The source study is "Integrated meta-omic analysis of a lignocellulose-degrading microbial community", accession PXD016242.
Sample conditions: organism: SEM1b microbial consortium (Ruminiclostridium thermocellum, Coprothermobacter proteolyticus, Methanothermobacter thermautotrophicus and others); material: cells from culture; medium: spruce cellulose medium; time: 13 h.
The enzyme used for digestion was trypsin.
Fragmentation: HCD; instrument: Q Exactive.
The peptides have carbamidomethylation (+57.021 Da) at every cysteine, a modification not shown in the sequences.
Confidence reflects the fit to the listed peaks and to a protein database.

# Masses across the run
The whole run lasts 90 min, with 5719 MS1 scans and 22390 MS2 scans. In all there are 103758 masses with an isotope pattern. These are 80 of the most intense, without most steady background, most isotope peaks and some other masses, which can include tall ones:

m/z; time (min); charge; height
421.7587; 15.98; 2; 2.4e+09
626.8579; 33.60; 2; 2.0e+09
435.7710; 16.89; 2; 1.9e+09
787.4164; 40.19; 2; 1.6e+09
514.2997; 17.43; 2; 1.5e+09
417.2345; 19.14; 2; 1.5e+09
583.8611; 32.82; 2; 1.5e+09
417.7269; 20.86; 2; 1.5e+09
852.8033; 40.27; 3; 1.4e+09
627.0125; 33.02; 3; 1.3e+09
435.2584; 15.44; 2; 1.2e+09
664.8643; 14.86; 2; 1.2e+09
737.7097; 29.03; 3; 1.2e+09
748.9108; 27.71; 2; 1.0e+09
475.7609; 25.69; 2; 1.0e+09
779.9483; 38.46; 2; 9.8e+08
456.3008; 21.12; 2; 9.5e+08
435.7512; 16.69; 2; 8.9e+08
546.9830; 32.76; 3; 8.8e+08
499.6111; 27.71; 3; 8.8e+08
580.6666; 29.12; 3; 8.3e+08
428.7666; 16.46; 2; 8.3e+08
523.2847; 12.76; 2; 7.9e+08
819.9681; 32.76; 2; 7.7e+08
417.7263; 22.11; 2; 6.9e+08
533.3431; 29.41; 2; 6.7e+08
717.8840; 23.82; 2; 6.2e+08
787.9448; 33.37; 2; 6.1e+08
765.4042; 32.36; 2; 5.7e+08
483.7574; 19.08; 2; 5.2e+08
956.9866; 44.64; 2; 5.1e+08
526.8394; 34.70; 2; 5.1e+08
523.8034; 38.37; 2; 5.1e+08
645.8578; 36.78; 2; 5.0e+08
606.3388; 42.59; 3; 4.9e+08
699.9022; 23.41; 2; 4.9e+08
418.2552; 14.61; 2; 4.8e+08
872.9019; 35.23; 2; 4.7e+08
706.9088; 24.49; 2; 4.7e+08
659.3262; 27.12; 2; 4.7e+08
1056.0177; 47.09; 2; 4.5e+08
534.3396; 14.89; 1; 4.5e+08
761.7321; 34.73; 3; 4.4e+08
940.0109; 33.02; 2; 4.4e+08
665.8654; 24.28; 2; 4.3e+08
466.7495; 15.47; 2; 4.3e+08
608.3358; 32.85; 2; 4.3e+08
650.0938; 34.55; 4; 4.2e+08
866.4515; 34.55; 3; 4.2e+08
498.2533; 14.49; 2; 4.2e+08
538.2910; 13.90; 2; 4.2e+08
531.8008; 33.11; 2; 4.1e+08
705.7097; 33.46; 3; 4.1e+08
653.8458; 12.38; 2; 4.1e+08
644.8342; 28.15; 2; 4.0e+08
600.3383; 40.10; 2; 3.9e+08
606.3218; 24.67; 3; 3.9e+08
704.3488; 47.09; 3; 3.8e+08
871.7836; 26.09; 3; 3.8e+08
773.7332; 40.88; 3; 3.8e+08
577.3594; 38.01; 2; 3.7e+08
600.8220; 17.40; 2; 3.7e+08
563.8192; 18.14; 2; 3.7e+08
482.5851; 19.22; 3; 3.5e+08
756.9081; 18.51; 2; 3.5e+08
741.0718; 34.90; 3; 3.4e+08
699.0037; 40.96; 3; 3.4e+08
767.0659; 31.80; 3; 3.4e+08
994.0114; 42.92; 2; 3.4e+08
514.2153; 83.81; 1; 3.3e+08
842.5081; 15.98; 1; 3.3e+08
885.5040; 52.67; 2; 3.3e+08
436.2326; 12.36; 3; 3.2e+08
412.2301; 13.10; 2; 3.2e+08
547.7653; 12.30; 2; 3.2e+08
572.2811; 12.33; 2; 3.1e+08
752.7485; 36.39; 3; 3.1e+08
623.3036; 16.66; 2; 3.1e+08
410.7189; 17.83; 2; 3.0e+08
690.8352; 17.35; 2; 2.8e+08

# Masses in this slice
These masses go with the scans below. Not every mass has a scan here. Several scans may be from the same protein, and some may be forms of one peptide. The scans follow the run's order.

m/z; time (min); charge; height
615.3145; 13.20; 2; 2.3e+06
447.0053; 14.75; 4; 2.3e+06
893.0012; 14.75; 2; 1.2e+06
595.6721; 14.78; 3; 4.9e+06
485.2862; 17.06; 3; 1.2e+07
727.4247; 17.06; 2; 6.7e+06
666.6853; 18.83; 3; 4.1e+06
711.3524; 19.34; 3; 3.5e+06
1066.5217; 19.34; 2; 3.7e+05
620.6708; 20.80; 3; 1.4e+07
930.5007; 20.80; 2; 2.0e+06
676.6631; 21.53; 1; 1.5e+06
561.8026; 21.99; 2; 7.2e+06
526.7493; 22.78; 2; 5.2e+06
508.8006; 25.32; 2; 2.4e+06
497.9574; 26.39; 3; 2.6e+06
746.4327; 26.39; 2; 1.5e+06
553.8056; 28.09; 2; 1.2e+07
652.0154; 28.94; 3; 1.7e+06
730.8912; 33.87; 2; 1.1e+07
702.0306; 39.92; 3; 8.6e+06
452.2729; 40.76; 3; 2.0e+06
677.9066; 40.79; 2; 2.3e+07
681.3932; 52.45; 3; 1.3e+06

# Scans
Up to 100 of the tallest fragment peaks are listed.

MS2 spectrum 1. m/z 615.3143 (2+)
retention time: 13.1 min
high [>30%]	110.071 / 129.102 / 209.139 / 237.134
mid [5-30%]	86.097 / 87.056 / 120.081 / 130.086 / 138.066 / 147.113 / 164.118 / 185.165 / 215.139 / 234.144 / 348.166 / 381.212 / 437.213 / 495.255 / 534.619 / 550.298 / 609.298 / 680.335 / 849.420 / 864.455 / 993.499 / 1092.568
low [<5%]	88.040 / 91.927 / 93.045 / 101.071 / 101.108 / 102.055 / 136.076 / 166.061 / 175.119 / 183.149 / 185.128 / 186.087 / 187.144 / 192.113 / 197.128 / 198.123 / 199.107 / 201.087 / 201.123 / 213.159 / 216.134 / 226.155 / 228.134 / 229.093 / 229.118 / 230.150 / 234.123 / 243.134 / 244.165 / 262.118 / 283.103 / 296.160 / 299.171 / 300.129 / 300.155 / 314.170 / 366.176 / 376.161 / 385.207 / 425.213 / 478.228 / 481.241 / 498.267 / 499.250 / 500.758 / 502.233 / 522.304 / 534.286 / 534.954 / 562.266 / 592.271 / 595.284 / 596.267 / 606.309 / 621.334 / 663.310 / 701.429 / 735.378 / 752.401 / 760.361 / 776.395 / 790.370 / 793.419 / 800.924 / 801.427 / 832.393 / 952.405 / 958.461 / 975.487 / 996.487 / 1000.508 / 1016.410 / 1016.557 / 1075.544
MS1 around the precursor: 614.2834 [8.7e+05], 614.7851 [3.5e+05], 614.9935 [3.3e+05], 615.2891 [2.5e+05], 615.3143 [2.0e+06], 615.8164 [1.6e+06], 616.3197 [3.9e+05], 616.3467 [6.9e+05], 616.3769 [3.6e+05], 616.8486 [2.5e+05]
Best candidate: HVEAMVEMKR (confidence 0.90)
Peaks accounted for: 101.108 [immonium K] | 102.055 [immonium E] | 110.071 [immonium H] | 175.119 [y1] | 201.087 [internal EA] | 201.123 [internal VE-CO] | 209.139 [a2] | 229.118 [internal VE] | 237.134 [b2] | 300.155 [internal VEA] | 348.166 [b3-H2O] | 366.176 [b3] | 437.213 [b4] | 606.309 [precursor-H2O++] | 776.395 [y6-NH3] | 793.419 [y6] | 864.455 [y7] | 975.487 [y8-H2O] | 993.499 [y8] | 1075.544 [y9-NH3] | 1092.568 [y9]

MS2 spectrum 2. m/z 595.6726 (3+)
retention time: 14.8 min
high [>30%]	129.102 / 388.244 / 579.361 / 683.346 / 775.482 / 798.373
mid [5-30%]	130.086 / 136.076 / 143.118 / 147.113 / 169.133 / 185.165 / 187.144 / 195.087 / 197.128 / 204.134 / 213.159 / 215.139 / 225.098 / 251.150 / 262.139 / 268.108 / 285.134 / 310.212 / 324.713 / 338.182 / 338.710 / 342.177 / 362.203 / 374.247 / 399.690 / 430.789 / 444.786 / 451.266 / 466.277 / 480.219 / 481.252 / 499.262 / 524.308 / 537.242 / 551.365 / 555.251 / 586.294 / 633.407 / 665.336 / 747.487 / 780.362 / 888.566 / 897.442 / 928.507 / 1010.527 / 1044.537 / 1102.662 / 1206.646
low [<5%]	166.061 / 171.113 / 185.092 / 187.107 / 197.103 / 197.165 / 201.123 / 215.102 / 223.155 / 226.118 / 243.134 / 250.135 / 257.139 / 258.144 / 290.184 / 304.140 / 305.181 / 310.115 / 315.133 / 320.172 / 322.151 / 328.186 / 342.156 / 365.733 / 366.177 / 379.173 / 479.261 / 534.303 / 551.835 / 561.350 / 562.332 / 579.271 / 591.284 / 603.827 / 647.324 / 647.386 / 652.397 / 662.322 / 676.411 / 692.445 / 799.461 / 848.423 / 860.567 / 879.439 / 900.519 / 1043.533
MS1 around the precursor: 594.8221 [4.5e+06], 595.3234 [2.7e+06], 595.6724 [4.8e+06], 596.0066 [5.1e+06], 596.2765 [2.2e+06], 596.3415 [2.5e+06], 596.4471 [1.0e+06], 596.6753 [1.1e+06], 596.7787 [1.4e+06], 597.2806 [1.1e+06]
Best candidate: KLSHLPVIVDPSHGTGK (confidence 0.99)
Peaks accounted for: 129.102 [y1-H2O] | 130.086 [y1-NH3] | 147.113 [y1] | 169.133 [internal PV-CO] | 185.092 [internal PS] | 185.165 [internal VI-CO] | 187.107 [y2-NH3] | 195.087 [internal HG] | 197.103 [internal SH-CO] | 197.128 [internal PV] | 201.123 [internal LS] | 204.134 [y2] | 213.159 [internal VI] | 215.102 [internal VD] | 223.155 [internal HL-CO] | 225.098 [internal SH] | 250.135 [y5++] | 251.150 [internal HL] | 285.134 [y6-NH3++] | 290.184 [b5++] | 304.140 [internal PSH-H2O] | 305.181 [y3] | 310.212 [internal LPV] | 320.172 [internal LSH-H2O] | 322.151 [internal PSH] | 328.186 [internal IVD] | 338.182 [internal LSH] | 338.710 [b6++] | 342.177 [y7++] | 362.203 [y4] | 379.173 [internal PSHG] | 388.244 [b7++] | 399.690 [y8++] | 444.786 [b8++] | 451.266 [internal LSHL] | 466.277 [b4] | 480.219 [internal PSHGT] | 481.252 [y5-H2O] | 499.262 [y5] | 524.308 [internal PVIVD] | 537.242 [internal PSHGTG] | 551.365 [a5] | 551.835 [b10++] | 561.350 [b5-H2O] | 562.332 [b5-NH3] | 579.361 [b5] | 586.294 [y6] | 603.827 [y12++] | 665.336 [y7-H2O] | 676.411 [b6] | 683.346 [y7] | 747.487 [a7] | 775.482 [b7] | 780.362 [y8-H2O] | 798.373 [y8] | 860.567 [a8] | 888.566 [b8] | 897.442 [y9] | 1010.527 [y10] | 1102.662 [b10] | 1206.646 [y12]

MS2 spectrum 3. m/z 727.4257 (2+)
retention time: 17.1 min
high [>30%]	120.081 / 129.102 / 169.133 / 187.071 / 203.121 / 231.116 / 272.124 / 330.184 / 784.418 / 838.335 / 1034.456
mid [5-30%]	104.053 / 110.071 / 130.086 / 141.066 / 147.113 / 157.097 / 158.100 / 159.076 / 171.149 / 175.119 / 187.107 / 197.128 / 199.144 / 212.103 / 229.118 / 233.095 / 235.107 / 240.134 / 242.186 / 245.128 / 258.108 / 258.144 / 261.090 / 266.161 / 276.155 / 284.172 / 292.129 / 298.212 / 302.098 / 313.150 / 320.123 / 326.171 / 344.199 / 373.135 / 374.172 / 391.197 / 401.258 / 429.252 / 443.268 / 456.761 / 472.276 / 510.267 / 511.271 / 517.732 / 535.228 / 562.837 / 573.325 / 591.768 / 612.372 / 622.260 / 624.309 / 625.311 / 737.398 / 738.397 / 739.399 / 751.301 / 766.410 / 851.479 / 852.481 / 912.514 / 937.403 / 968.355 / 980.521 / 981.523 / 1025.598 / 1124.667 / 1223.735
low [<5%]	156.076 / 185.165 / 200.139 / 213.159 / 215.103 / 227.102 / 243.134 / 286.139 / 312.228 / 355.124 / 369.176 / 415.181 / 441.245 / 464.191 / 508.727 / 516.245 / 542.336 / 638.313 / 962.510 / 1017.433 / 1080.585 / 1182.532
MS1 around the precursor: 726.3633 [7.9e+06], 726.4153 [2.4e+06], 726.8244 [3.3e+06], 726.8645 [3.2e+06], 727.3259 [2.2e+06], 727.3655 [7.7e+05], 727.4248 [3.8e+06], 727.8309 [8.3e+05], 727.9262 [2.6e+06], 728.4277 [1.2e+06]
Best candidate: MVVVLKPNTPVEK (confidence 0.99)
Peaks accounted for: 104.053 [immonium M] | 129.102 [y1-H2O] | 130.086 [y1-NH3] | 147.113 [y1] | 203.121 [a2] | 231.116 [b2] | 258.144 [y2-H2O] | 276.155 [y2] | 298.212 [internal VVV] | 312.228 [internal VVL] | 313.150 [internal PNT] | 326.171 [internal PVE] | 330.184 [b3] | 401.258 [a4] | 429.252 [b4] | 441.245 [internal KPNT] | 456.761 [y8++] | 472.276 [y4] | 542.336 [b5] | 562.837 [y10++] | 573.325 [y5] | 612.372 [y11++] | 638.313 [internal PNTPVE] | 766.410 [y7-H2O] | 784.418 [y7] | 912.514 [y8] | 1025.598 [y9] | 1124.667 [y10] | 1223.735 [y11]
Likely interfering peptide: ADADVEILNPEHK, charge 2, m/z 725.86; its peaks: 187.071 [b2] | 258.108 [b3] | 284.172 [y2] | 373.135 [b4] | 510.267 [y4] | 624.309 [y5] | 737.398 [y6]

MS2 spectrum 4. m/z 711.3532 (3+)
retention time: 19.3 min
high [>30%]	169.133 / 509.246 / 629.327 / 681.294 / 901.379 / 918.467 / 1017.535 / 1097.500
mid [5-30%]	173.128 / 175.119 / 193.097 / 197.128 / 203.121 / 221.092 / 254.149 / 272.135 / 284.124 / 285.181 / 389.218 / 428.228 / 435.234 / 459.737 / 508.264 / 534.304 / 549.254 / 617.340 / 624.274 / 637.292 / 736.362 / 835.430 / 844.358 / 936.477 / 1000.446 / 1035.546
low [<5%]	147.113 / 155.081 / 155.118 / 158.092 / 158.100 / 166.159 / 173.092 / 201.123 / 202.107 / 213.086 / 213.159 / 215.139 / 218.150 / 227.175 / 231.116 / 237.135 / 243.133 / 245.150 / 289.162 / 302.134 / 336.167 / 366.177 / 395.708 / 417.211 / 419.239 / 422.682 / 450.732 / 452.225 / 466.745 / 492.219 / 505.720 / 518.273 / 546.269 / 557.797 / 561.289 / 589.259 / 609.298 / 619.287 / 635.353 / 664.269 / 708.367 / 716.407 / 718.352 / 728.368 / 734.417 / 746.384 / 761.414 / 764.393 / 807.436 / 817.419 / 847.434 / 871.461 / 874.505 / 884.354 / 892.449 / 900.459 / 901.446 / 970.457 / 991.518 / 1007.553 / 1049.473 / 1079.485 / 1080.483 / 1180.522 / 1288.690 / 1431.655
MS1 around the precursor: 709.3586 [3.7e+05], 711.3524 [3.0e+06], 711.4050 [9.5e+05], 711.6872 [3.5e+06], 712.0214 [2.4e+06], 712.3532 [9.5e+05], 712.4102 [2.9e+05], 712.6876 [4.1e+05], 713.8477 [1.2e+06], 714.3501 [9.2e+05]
Best candidate: ATEPTHVVTVPVGYGDGYNR (confidence 0.99)
Peaks accounted for: 155.081 [b2-H2O] | 158.092 [y1-NH3] | 169.133 [internal VP-CO] | 173.092 [b2] | 173.128 [internal VT-CO] | 175.119 [y1] | 193.097 [internal GY-CO] | 197.128 [internal VP] | 201.123 [internal VT] | 221.092 [internal GY] | 237.135 [internal HV] | 254.149 [internal PVG] | 272.135 [y2-NH3] | 284.124 [b3-H2O] | 289.162 [y2] | 302.134 [b3] | 336.167 [internal PTH] | 417.211 [internal PVGY] | 422.682 [y7++] | 435.234 [internal PTHV] | 452.225 [y3] | 459.737 [b9-H2O++] | 492.219 [y4-NH3] | 509.246 [y4] | 518.273 [b10++] | 534.304 [internal PTHVV] | 549.254 [y10++] | 557.797 [b11-H2O++] | 589.259 [internal PVGYGD] | 609.298 [a6] | 619.287 [b6-H2O] | 624.274 [y5] | 635.353 [internal PTHVVT] | 637.292 [b6] | 664.269 [y6-NH3] | 681.294 [y6] | 708.367 [a7] | 718.352 [b7-H2O] | 736.362 [b7] | 807.436 [a8] | 817.419 [b8-H2O] | 835.430 [b8] | 844.358 [y7] | 884.354 [y8-NH3] | 901.379 [y8] | 918.467 [b9-H2O] | 936.477 [b9] | 970.457 [b19-H2O++] | 1000.446 [y9] | 1007.553 [a10] | 1017.535 [b10-H2O] | 1035.546 [b10] | 1079.485 [y10-H2O] | 1080.483 [y10-NH3] | 1097.500 [y10] | 1288.690 [b13]

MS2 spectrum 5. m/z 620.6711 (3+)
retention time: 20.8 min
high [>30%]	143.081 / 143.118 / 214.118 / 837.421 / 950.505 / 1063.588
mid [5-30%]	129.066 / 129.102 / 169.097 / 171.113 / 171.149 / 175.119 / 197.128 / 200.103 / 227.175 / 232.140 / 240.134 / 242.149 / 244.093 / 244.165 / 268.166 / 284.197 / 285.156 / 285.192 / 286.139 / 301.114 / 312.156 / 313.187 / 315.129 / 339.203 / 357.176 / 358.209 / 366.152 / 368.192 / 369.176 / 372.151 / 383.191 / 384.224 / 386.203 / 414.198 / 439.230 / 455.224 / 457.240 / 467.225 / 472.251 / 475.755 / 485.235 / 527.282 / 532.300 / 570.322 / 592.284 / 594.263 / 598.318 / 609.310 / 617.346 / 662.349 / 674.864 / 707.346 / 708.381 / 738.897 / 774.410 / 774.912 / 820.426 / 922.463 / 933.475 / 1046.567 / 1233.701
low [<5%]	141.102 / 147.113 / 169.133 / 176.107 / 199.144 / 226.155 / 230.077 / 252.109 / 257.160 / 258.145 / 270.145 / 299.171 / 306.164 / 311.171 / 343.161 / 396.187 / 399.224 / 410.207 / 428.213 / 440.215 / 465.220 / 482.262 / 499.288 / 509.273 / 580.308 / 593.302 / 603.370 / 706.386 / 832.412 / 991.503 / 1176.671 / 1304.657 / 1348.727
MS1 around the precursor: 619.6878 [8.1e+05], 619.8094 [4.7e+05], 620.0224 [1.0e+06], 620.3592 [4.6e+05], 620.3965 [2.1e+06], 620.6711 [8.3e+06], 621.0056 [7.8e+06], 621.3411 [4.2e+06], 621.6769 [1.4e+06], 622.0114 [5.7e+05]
Best candidate: AAAVAGADGLIIEVHNNPK (confidence 0.99)
Peaks accounted for: 129.066 [internal AG] | 129.102 [y1-H2O] | 143.081 [b2] | 143.118 [internal AV-CO] | 147.113 [y1] | 171.113 [internal AV] | 200.103 [internal AGA] | 214.118 [b3] | 226.155 [y2-H2O] | 227.175 [internal LI] | 242.149 [internal AAV] | 244.093 [internal GAD] | 244.165 [y2] | 252.109 [internal HN] | 284.197 [internal GLI] | 285.192 [a4] | 286.139 [internal DGL] | 299.171 [internal AVAG] | 301.114 [internal GADG] | 313.187 [b4] | 315.129 [internal AGAD] | 357.176 [internal ADGL] | 358.209 [y3] | 366.152 [internal HNN] | 384.224 [b5] | 399.224 [internal DGLI] | 410.207 [y7-H2O++] | 455.224 [y4-NH3] | 465.220 [internal VHNN] | 472.251 [y4] | 475.755 [y8++] | 532.300 [y9++] | 592.284 [y5-NH3] | 609.310 [y5] | 617.346 [y11++] | 674.864 [y12++] | 708.381 [y6] | 738.897 [y14++] | 774.410 [y15++] | 774.912 [y15++ isotope] | 837.421 [y7] | 933.475 [y8-NH3] | 950.505 [y8] | 1046.567 [y9-NH3] | 1063.588 [y9] | 1176.671 [y10] | 1233.701 [y11] | 1348.727 [y12]

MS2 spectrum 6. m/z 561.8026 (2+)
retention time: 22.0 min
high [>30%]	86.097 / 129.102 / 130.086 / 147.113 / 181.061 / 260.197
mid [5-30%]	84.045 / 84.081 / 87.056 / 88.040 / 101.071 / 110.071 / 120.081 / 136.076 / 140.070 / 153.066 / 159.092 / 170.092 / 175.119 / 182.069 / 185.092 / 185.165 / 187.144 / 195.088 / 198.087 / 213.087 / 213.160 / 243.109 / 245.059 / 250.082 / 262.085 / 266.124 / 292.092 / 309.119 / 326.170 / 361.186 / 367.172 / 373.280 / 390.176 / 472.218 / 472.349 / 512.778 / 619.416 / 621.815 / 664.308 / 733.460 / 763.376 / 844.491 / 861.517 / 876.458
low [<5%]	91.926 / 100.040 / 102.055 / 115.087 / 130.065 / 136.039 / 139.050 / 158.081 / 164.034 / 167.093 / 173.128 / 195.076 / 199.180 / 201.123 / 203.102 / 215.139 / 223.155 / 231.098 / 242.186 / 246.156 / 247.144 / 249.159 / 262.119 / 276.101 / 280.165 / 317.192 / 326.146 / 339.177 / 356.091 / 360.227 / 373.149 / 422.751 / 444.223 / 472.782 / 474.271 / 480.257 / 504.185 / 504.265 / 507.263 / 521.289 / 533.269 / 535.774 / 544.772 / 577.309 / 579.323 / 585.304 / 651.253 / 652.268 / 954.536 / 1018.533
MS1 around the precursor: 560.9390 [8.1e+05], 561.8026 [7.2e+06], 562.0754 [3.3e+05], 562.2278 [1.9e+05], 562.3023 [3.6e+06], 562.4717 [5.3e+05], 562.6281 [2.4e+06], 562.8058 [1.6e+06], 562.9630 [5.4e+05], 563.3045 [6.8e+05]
Best candidate: NM[Oxidation]QNFVLLK (confidence 0.99)
Peaks accounted for: 84.045 [immonium Q-NH3] | 84.081 [immonium K-NH3] | 86.097 [immonium L/I] | 87.056 [a1] | 101.071 [immonium Q] | 120.081 [immonium F] | 129.102 [y1-H2O] | 130.086 [y1-NH3] | 147.113 [y1] | 198.087 [b2-CH4SO] | 242.186 [y2-H2O] | 245.059 [b2-NH3] | 260.197 [y2] | 262.085 [b2] | 326.146 [b3-CH4SO] | 360.227 [internal FVL] | 361.186 [internal NFV] | 373.280 [y3] | 390.176 [internal QNF] | 422.751 [y7-NH3++] | 472.349 [y4] | 474.271 [internal NFVL] | 504.185 [b4] | 619.416 [y5] | 651.253 [b5] | 733.460 [y6] | 844.491 [y7-NH3] | 861.517 [y7]

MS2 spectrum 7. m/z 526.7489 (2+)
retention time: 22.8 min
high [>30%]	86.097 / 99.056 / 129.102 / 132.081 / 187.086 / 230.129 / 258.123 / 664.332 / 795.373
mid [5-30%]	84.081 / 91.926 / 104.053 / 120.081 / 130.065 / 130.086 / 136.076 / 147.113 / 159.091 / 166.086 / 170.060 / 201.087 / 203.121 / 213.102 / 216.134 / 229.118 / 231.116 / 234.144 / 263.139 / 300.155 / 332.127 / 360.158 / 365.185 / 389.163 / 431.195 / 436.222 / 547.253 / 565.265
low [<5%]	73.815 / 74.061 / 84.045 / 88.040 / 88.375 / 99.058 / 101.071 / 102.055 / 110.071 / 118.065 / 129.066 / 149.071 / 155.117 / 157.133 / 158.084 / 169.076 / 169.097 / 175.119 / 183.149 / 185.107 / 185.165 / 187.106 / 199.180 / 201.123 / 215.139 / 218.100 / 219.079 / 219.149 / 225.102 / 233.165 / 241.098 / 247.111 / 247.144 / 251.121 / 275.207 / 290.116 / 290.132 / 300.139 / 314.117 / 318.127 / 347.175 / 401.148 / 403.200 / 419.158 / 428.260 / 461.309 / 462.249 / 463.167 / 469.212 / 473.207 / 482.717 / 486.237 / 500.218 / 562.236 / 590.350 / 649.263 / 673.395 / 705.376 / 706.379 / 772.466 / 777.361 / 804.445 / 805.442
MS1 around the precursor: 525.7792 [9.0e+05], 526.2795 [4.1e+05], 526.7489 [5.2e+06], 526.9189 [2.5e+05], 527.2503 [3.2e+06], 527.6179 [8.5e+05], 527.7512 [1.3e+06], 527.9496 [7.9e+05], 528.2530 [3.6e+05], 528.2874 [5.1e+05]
Best candidate: AWMVEAMSK (confidence 0.99)
Peaks accounted for: 84.045 [immonium E-H2O] | 84.081 [immonium K-NH3] | 102.055 [immonium E] | 104.053 [immonium M] | 129.102 [y1-H2O] | 130.086 [y1-NH3] | 147.113 [y1] | 159.091 [immonium W] | 201.087 [internal EA] | 201.123 [internal VE-CO] | 203.121 [internal MV-CO] | 216.134 [y2-H2O] | 219.079 [internal MS] | 229.118 [internal VE] | 230.129 [a2] | 231.116 [internal MV] | 234.144 [y2] | 258.123 [b2] | 290.116 [internal AMS] | 290.132 [internal WM-CO] | 300.155 [internal VEA] | 314.117 [internal EAM-H2O] | 318.127 [internal WM] | 332.127 [internal EAM] | 347.175 [y3-H2O] | 360.158 [internal MVE] | 365.185 [y3] | 389.163 [b3] | 419.158 [internal EAMS] | 431.195 [internal MVEA] | 436.222 [y4] | 482.717 [y8-NH3++] | 547.253 [y5-H2O] | 565.265 [y5] | 664.332 [y6] | 777.361 [y7-H2O] | 795.373 [y7]

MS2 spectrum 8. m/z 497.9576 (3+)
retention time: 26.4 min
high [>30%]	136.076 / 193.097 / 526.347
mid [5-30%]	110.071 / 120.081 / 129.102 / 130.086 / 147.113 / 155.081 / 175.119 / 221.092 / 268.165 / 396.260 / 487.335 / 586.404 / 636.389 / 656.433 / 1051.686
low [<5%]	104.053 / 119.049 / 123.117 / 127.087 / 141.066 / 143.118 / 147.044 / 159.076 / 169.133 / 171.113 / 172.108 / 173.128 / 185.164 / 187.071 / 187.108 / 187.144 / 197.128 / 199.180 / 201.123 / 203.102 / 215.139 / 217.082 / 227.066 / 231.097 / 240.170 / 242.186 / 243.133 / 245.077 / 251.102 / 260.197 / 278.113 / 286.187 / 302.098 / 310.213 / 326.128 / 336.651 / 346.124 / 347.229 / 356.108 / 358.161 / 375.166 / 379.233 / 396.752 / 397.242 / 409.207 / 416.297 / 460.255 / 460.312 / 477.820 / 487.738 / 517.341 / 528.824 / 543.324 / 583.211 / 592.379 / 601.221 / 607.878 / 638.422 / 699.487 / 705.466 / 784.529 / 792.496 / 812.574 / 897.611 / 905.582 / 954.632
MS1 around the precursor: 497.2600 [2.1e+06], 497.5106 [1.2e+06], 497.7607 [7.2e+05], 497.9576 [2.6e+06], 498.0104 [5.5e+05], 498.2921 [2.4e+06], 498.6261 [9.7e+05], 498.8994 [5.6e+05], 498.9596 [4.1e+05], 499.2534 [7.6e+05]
Best candidate: GYGYPGLKPVLSLK (confidence 0.99)
Peaks accounted for: 127.087 [internal PG-CO] | 129.102 [y1-H2O] | 130.086 [y1-NH3] | 136.076 [immonium Y] | 143.118 [internal GL-CO] | 147.113 [y1] | 155.081 [internal PG] | 169.133 [internal PV-CO] | 171.113 [internal GL] | 173.128 [internal LS-CO] | 193.097 [a2] | 197.128 [internal PV] | 201.123 [internal LS] | 221.092 [b2] | 242.186 [y2-H2O] | 260.197 [y2] | 268.165 [internal PGL] | 278.113 [b3] | 310.213 [internal PVL] | 347.229 [y3] | 375.166 [internal GYPG] | 396.260 [internal PGLK] | 397.242 [internal PVLS] | 460.312 [y4] | 477.820 [y9++] | 517.341 [y10-H2O++] | 526.347 [y10++] | 592.379 [internal PGLKPV] | 607.878 [y11++] | 636.389 [y12++] | 638.422 [y6-H2O] | 656.433 [y6] | 784.529 [y7] | 897.611 [y8] | 954.632 [y9] | 1051.686 [y10]

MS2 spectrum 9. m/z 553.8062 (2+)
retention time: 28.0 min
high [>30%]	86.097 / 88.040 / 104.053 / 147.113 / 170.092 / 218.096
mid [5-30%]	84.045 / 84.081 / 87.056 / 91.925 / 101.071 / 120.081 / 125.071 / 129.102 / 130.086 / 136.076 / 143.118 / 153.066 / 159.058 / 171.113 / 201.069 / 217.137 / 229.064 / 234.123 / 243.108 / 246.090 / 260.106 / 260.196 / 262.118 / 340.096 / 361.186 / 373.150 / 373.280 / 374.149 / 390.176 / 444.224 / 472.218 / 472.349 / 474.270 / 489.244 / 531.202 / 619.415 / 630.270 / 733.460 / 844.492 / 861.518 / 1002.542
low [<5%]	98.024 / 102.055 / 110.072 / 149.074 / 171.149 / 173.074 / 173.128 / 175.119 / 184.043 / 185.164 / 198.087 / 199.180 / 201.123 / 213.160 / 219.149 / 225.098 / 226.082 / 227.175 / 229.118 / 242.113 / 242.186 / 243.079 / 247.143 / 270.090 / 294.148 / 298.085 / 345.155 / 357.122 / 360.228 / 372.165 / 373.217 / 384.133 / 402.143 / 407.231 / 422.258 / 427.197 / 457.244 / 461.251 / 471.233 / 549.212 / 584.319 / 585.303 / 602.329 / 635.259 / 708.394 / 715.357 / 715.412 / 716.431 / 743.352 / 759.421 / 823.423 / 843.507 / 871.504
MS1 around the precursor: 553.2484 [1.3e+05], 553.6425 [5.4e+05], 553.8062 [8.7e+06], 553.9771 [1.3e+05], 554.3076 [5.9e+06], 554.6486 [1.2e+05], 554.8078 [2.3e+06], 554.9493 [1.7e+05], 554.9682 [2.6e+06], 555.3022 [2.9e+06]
Against scan 6, the neutral mass is about 15.99 Da lighter. Shared peaks include scan 6's y1, y2, y3, y4, y5, y6 and y7. Shifted by that mass: that scan's b2 to 246.090, b5 to 635.259.
Best candidate: NMQNFVLLK (confidence 0.99)
Peaks accounted for: 84.045 [immonium Q-NH3] | 84.081 [immonium K-NH3] | 86.097 [immonium L/I] | 87.056 [a1] | 101.071 [immonium Q] | 104.053 [immonium M] | 120.081 [immonium F] | 129.102 [y1-H2O] | 130.086 [y1-NH3] | 147.113 [y1] | 218.096 [a2] | 229.064 [b2-NH3] | 242.186 [y2-H2O] | 246.090 [b2] | 260.196 [y2] | 357.122 [b3-NH3] | 360.228 [internal FVL] | 361.186 [internal NFV] | 373.280 [y3] | 374.149 [b3] | 390.176 [internal QNF] | 472.349 [y4] | 474.270 [internal NFVL] | 489.244 [internal QNFV] | 619.415 [y5] | 635.259 [b5] | 716.431 [y6-NH3] | 733.460 [y6] | 844.492 [y7-NH3] | 861.518 [y7]

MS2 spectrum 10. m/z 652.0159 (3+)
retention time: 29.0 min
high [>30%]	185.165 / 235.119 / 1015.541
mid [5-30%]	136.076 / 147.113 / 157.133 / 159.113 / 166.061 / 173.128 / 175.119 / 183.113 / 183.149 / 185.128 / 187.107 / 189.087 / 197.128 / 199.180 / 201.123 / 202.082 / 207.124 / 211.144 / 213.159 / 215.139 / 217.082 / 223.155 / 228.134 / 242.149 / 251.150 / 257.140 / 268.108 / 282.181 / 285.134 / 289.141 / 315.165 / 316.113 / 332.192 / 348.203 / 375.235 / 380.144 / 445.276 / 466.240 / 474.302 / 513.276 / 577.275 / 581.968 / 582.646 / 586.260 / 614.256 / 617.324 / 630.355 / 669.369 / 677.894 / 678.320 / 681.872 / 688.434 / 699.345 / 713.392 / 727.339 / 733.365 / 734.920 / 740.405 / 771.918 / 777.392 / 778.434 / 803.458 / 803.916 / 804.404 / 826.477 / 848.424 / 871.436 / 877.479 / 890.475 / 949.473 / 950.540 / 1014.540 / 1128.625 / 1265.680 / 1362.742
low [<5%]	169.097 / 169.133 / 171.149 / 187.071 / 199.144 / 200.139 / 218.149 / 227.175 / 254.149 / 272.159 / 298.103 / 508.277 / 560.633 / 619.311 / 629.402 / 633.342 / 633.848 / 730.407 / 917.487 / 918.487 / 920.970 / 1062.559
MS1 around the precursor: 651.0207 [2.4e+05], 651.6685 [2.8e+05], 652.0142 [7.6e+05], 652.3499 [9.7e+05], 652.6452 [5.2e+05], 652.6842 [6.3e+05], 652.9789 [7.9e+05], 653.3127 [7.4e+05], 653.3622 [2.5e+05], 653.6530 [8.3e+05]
Best candidate: IVSEYPHLPDDTIVTVR (confidence 0.99)
Peaks accounted for: 136.076 [immonium Y] | 175.119 [y1] | 185.165 [a2] | 213.159 [b2] | 282.181 [b3-H2O] | 348.203 [internal PHL] | 375.235 [y3] | 380.144 [internal SEY] | 474.302 [y4] | 508.277 [y9++] | 633.342 [y11++] | 633.848 [y11++ isotope] | 681.872 [y12++] | 688.434 [y6] | 803.458 [y7] | 871.436 [y15++] | 918.487 [y8] | 920.970 [y16++] | 1015.541 [y9] | 1128.625 [y10] | 1265.680 [y11] | 1362.742 [y12]

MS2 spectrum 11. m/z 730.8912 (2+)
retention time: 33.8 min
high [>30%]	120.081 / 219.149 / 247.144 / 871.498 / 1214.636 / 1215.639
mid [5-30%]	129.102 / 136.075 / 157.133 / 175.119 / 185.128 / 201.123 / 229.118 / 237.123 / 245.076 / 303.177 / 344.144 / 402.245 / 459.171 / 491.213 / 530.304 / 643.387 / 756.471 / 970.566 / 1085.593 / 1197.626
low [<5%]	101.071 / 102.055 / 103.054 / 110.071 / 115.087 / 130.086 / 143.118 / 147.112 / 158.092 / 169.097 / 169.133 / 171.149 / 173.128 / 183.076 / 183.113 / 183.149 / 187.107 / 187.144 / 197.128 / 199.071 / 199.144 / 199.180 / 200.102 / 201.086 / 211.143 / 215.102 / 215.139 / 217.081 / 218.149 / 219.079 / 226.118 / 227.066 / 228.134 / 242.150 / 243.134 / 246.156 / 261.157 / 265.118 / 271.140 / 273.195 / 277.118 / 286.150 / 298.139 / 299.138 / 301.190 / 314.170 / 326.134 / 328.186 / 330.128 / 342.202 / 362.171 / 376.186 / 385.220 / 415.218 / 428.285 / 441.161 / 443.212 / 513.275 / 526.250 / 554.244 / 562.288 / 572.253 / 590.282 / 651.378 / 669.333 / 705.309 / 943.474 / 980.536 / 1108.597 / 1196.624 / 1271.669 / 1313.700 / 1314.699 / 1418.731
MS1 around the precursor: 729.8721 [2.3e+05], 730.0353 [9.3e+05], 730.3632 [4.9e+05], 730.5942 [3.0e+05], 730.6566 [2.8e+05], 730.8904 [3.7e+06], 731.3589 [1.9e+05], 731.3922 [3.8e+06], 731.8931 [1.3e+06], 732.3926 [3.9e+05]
Best candidate: FVEDVDIIQVGAR (confidence 0.99)
Peaks accounted for: 101.071 [immonium Q] | 102.055 [immonium E] | 120.081 [immonium F] | 158.092 [y1-NH3] | 175.119 [y1] | 187.107 [internal DV-CO] | 201.123 [internal VE-CO] | 215.102 [internal DV] | 217.081 [internal ED-CO] | 219.149 [a2] | 227.066 [internal ED-H2O] | 228.134 [internal QV] | 229.118 [internal VE] | 242.150 [internal IQ] | 245.076 [internal ED] | 246.156 [y2] | 247.144 [b2] | 286.150 [y3-NH3] | 303.177 [y3] | 326.134 [internal VED-H2O] | 328.186 [internal VDI] | 330.128 [internal DVD] | 342.202 [internal DII] | 344.144 [internal VED] | 376.186 [b3] | 385.220 [y4-NH3] | 402.245 [y4] | 443.212 [internal VEDV] | 459.171 [internal EDVD] | 491.213 [b4] | 513.275 [y5-NH3] | 530.304 [y5] | 562.288 [a5] | 590.282 [b5] | 643.387 [y6] | 705.309 [b6] | 756.471 [y7] | 871.498 [y8] | 970.566 [y9] | 1085.593 [y10] | 1196.624 [y11-H2O] | 1197.626 [y11-H2O isotope] | 1214.636 [y11] | 1215.639 [y11 isotope] | 1313.700 [y12] | 1314.699 [y12 isotope]

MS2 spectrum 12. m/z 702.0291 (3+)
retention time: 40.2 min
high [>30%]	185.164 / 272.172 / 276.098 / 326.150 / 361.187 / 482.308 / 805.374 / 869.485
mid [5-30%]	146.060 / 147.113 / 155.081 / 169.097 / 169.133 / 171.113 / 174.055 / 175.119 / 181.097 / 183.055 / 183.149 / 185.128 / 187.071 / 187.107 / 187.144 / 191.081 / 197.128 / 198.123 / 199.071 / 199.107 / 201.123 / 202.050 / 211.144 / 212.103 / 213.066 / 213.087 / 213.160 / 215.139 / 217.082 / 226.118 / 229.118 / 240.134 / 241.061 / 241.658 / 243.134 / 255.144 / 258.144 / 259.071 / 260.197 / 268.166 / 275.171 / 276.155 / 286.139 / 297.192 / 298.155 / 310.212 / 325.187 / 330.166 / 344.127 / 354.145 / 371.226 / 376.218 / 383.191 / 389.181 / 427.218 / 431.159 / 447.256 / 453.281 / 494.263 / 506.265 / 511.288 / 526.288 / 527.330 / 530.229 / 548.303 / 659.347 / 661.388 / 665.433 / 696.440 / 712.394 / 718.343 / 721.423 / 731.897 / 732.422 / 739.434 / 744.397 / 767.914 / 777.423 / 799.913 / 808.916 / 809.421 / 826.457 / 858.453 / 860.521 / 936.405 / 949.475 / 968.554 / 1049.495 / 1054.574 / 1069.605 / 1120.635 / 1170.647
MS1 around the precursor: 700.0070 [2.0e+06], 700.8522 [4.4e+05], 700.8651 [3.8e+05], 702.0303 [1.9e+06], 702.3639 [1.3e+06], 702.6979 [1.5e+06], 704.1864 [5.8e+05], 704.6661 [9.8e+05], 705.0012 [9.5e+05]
Best candidate: EKTGLPIVSEIMSPDMVEK picked at isotope +1 (confidence 0.90)
Peaks accounted for: 147.113 [y1] | 240.134 [b2-H2O] | 258.144 [b2] | 276.155 [y2] | 506.265 [y4] | 511.288 [b5-H2O] | 718.343 [y6] | 721.423 [b7-H2O] | 739.434 [b7] | 805.374 [y7] | 1049.495 [y9] | 1054.574 [b10]

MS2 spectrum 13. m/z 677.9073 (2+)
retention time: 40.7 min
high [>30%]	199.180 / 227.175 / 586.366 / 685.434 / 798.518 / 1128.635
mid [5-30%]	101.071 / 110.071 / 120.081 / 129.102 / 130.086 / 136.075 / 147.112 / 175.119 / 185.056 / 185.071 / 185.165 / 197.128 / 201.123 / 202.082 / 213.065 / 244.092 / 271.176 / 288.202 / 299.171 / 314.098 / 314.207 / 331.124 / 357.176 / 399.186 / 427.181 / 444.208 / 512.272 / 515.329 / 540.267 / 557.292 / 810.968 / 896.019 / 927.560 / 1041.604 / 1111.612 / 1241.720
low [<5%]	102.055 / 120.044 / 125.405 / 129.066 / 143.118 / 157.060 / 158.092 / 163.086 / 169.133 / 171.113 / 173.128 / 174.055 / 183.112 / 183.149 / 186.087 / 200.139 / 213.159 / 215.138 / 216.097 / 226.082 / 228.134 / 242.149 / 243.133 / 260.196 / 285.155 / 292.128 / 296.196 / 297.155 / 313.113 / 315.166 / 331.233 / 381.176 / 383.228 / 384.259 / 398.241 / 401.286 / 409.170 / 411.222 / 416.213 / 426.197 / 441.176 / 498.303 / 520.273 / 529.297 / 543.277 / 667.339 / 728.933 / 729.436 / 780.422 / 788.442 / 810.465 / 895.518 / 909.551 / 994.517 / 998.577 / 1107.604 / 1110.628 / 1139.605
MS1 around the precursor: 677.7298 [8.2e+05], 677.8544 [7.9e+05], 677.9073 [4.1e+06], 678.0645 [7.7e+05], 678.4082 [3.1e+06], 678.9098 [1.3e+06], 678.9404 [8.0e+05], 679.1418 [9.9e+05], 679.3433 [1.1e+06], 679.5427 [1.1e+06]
Best candidate: no confident match

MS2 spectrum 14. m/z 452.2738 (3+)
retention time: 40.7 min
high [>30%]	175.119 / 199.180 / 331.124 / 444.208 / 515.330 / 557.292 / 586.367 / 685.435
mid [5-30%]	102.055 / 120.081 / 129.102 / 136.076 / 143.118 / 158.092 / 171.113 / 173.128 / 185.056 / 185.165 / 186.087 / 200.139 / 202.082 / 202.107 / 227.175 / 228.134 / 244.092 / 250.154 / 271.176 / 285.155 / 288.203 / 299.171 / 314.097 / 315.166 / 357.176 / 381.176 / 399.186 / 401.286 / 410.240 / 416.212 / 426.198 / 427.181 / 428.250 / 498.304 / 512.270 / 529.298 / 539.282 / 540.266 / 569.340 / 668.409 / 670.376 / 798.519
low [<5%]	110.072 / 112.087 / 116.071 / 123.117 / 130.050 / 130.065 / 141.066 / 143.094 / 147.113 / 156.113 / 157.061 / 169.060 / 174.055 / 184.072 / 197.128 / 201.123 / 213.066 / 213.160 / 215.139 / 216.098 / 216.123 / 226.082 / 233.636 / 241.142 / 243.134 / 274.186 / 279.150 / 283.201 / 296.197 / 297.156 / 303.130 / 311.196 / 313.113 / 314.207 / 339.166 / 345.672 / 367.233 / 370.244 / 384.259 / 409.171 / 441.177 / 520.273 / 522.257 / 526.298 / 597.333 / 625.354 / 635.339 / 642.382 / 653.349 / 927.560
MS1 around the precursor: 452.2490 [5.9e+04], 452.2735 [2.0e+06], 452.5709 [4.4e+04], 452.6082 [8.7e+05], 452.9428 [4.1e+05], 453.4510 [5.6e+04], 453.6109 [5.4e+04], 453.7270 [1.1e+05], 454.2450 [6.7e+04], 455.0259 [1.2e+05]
Best candidate: unknown

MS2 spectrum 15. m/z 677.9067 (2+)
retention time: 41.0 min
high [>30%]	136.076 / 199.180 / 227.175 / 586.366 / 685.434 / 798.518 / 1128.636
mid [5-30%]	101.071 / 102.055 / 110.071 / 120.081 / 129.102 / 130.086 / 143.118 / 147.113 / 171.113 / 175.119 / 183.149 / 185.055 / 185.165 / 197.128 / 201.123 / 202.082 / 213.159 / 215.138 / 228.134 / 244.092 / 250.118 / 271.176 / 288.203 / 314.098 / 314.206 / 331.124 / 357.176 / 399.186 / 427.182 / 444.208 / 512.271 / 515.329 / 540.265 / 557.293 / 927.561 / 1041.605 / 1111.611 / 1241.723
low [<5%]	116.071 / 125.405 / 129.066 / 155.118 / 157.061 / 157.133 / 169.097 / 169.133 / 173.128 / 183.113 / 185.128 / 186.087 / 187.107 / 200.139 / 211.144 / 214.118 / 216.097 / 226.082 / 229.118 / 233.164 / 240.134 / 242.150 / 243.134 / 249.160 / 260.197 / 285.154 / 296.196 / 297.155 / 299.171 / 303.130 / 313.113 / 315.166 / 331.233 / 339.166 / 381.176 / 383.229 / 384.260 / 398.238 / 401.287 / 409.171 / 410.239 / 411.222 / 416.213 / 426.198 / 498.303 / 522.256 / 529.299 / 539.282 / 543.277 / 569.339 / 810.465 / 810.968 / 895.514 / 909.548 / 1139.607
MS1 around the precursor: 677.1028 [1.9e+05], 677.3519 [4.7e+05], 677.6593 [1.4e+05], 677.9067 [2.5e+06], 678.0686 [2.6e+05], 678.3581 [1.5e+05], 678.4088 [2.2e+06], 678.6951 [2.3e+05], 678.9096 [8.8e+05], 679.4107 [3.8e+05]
Best candidate: no confident match

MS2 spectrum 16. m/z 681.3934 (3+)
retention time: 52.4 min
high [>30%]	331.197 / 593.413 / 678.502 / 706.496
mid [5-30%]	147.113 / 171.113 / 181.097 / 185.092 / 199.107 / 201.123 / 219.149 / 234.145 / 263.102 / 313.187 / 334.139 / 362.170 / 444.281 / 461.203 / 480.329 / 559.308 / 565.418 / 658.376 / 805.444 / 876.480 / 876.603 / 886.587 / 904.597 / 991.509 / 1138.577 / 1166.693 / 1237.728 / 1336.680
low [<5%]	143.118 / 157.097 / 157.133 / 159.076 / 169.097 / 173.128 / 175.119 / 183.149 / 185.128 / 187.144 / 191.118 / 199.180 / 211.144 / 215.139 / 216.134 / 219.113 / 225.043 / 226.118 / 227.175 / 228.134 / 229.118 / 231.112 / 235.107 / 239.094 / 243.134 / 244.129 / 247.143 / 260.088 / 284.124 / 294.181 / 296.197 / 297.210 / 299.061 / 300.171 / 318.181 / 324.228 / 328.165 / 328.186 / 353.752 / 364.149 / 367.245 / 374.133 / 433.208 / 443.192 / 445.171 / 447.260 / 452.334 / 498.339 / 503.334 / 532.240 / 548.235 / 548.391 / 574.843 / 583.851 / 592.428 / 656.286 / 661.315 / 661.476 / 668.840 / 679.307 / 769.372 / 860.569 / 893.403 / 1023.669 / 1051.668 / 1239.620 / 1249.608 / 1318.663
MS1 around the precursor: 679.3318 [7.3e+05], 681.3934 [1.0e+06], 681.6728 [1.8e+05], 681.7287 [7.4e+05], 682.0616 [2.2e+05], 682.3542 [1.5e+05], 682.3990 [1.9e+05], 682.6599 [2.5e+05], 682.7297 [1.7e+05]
Best candidate: RPIILLPTFDAFVDLPSK (confidence 0.99)
Peaks accounted for: 147.113 [y1] | 157.097 [y3-H2O++] | 171.113 [internal PT-CO] | 175.119 [b3-H2O++] | 181.097 [internal PT-H2O] | 183.149 [internal PI-CO] | 185.092 [internal PS] | 191.118 [internal AF-CO] | 199.107 [internal PT] | 199.180 [internal II-CO] | 201.123 [internal DL-CO] | 211.144 [internal PI] | 216.134 [y2-H2O] | 219.113 [internal AF] | 219.149 [internal FV-CO] | 227.175 [internal II] | 229.118 [internal DL] | 234.145 [y2] | 235.107 [internal FD-CO] | 247.143 [internal FV] | 263.102 [internal FD] | 297.210 [b5++] | 313.187 [y3-H2O] | 318.181 [internal AFV] | 324.228 [internal PII] | 328.186 [internal VDL] | 331.197 [y3] | 334.139 [internal FDA] | 353.752 [b6++] | 362.170 [internal FVD] | 364.149 [internal TFD] | 367.245 [b3] | 433.208 [internal DAFV] | 444.281 [y4] | 452.334 [a4] | 461.203 [internal PTFD] | 480.329 [b4] | 532.240 [internal PTFDA] | 559.308 [y5] | 565.418 [a5] | 574.843 [b10-H2O++] | 583.851 [b10++] | 593.413 [b5] | 658.376 [y6] | 668.840 [y12++] | 678.502 [a6] | 679.307 [internal PTFDAF] | 706.496 [b6] | 805.444 [y7] | 876.480 [y8] | 876.603 [a8] | 886.587 [b8-H2O] | 904.597 [b8] | 991.509 [y9] | 1023.669 [a9] | 1051.668 [b9] | 1138.577 [y10] | 1166.693 [b10] | 1237.728 [b11] | 1239.620 [y11] | 1318.663 [y12-H2O] | 1336.680 [y12]

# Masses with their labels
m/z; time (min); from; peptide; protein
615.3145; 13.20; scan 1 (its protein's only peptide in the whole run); HVEAMVEMKR; hutU (rests on one peptide)
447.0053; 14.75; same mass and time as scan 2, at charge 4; KLSHLPVIVDPSHGTGK; aroF
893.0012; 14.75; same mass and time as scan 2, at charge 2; KLSHLPVIVDPSHGTGK; aroF
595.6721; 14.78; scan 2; KLSHLPVIVDPSHGTGK; aroF
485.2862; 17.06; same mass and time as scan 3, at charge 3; MVVVLKPNTPVEK; aroF
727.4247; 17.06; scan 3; MVVVLKPNTPVEK; aroF
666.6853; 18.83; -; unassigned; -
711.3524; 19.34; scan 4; ATEPTHVVTVPVGYGDGYNR; alr
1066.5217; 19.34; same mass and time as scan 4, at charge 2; ATEPTHVVTVPVGYGDGYNR; alr
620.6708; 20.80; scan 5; AAAVAGADGLIIEVHNNPK; aroF
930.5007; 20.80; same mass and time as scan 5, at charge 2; AAAVAGADGLIIEVHNNPK; aroF
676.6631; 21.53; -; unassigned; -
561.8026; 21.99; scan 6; NM[Oxidation]QNFVLLK; aroF
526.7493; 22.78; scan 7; AWMVEAMSK; aroF
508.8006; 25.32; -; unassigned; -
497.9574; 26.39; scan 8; GYGYPGLKPVLSLK; alr
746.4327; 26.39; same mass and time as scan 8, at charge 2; GYGYPGLKPVLSLK; alr
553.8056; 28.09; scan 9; NMQNFVLLK; aroF
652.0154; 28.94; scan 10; IVSEYPHLPDDTIVTVR; mptA
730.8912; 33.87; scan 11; FVEDVDIIQVGAR; aroF
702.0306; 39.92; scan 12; EKTGLPIVSEIMSPDMVEK picked at isotope +1; aroF
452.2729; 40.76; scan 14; unassigned; -
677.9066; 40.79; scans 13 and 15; unassigned; -
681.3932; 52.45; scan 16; RPIILLPTFDAFVDLPSK; mptA

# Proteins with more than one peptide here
- Scans 2, 3, 5, 6, 7, 9, 11 and 12: 7 peptides of Phospho-2-dehydro-3-deoxyheptonate aldolase AroF (aroF, L7VNE2, Thermoclostridium stercorarium). These scans cover residues 1-13, 155-195 and 260-304 of its 339 residues.
- Scans 4 and 8: 2 peptides of Alanine racemase (alr, B5Y9T8, Coprothermobacter proteolyticus). These scans cover residues 213-226 and 249-268 of its 348 residues.
- Scans 10 and 16: 2 peptides of GTP cyclohydrolase MptA (mptA, O27264, Methanothermobacter thermautotrophicus). These scans cover residues 40-57 and 267-283 of its 318 residues.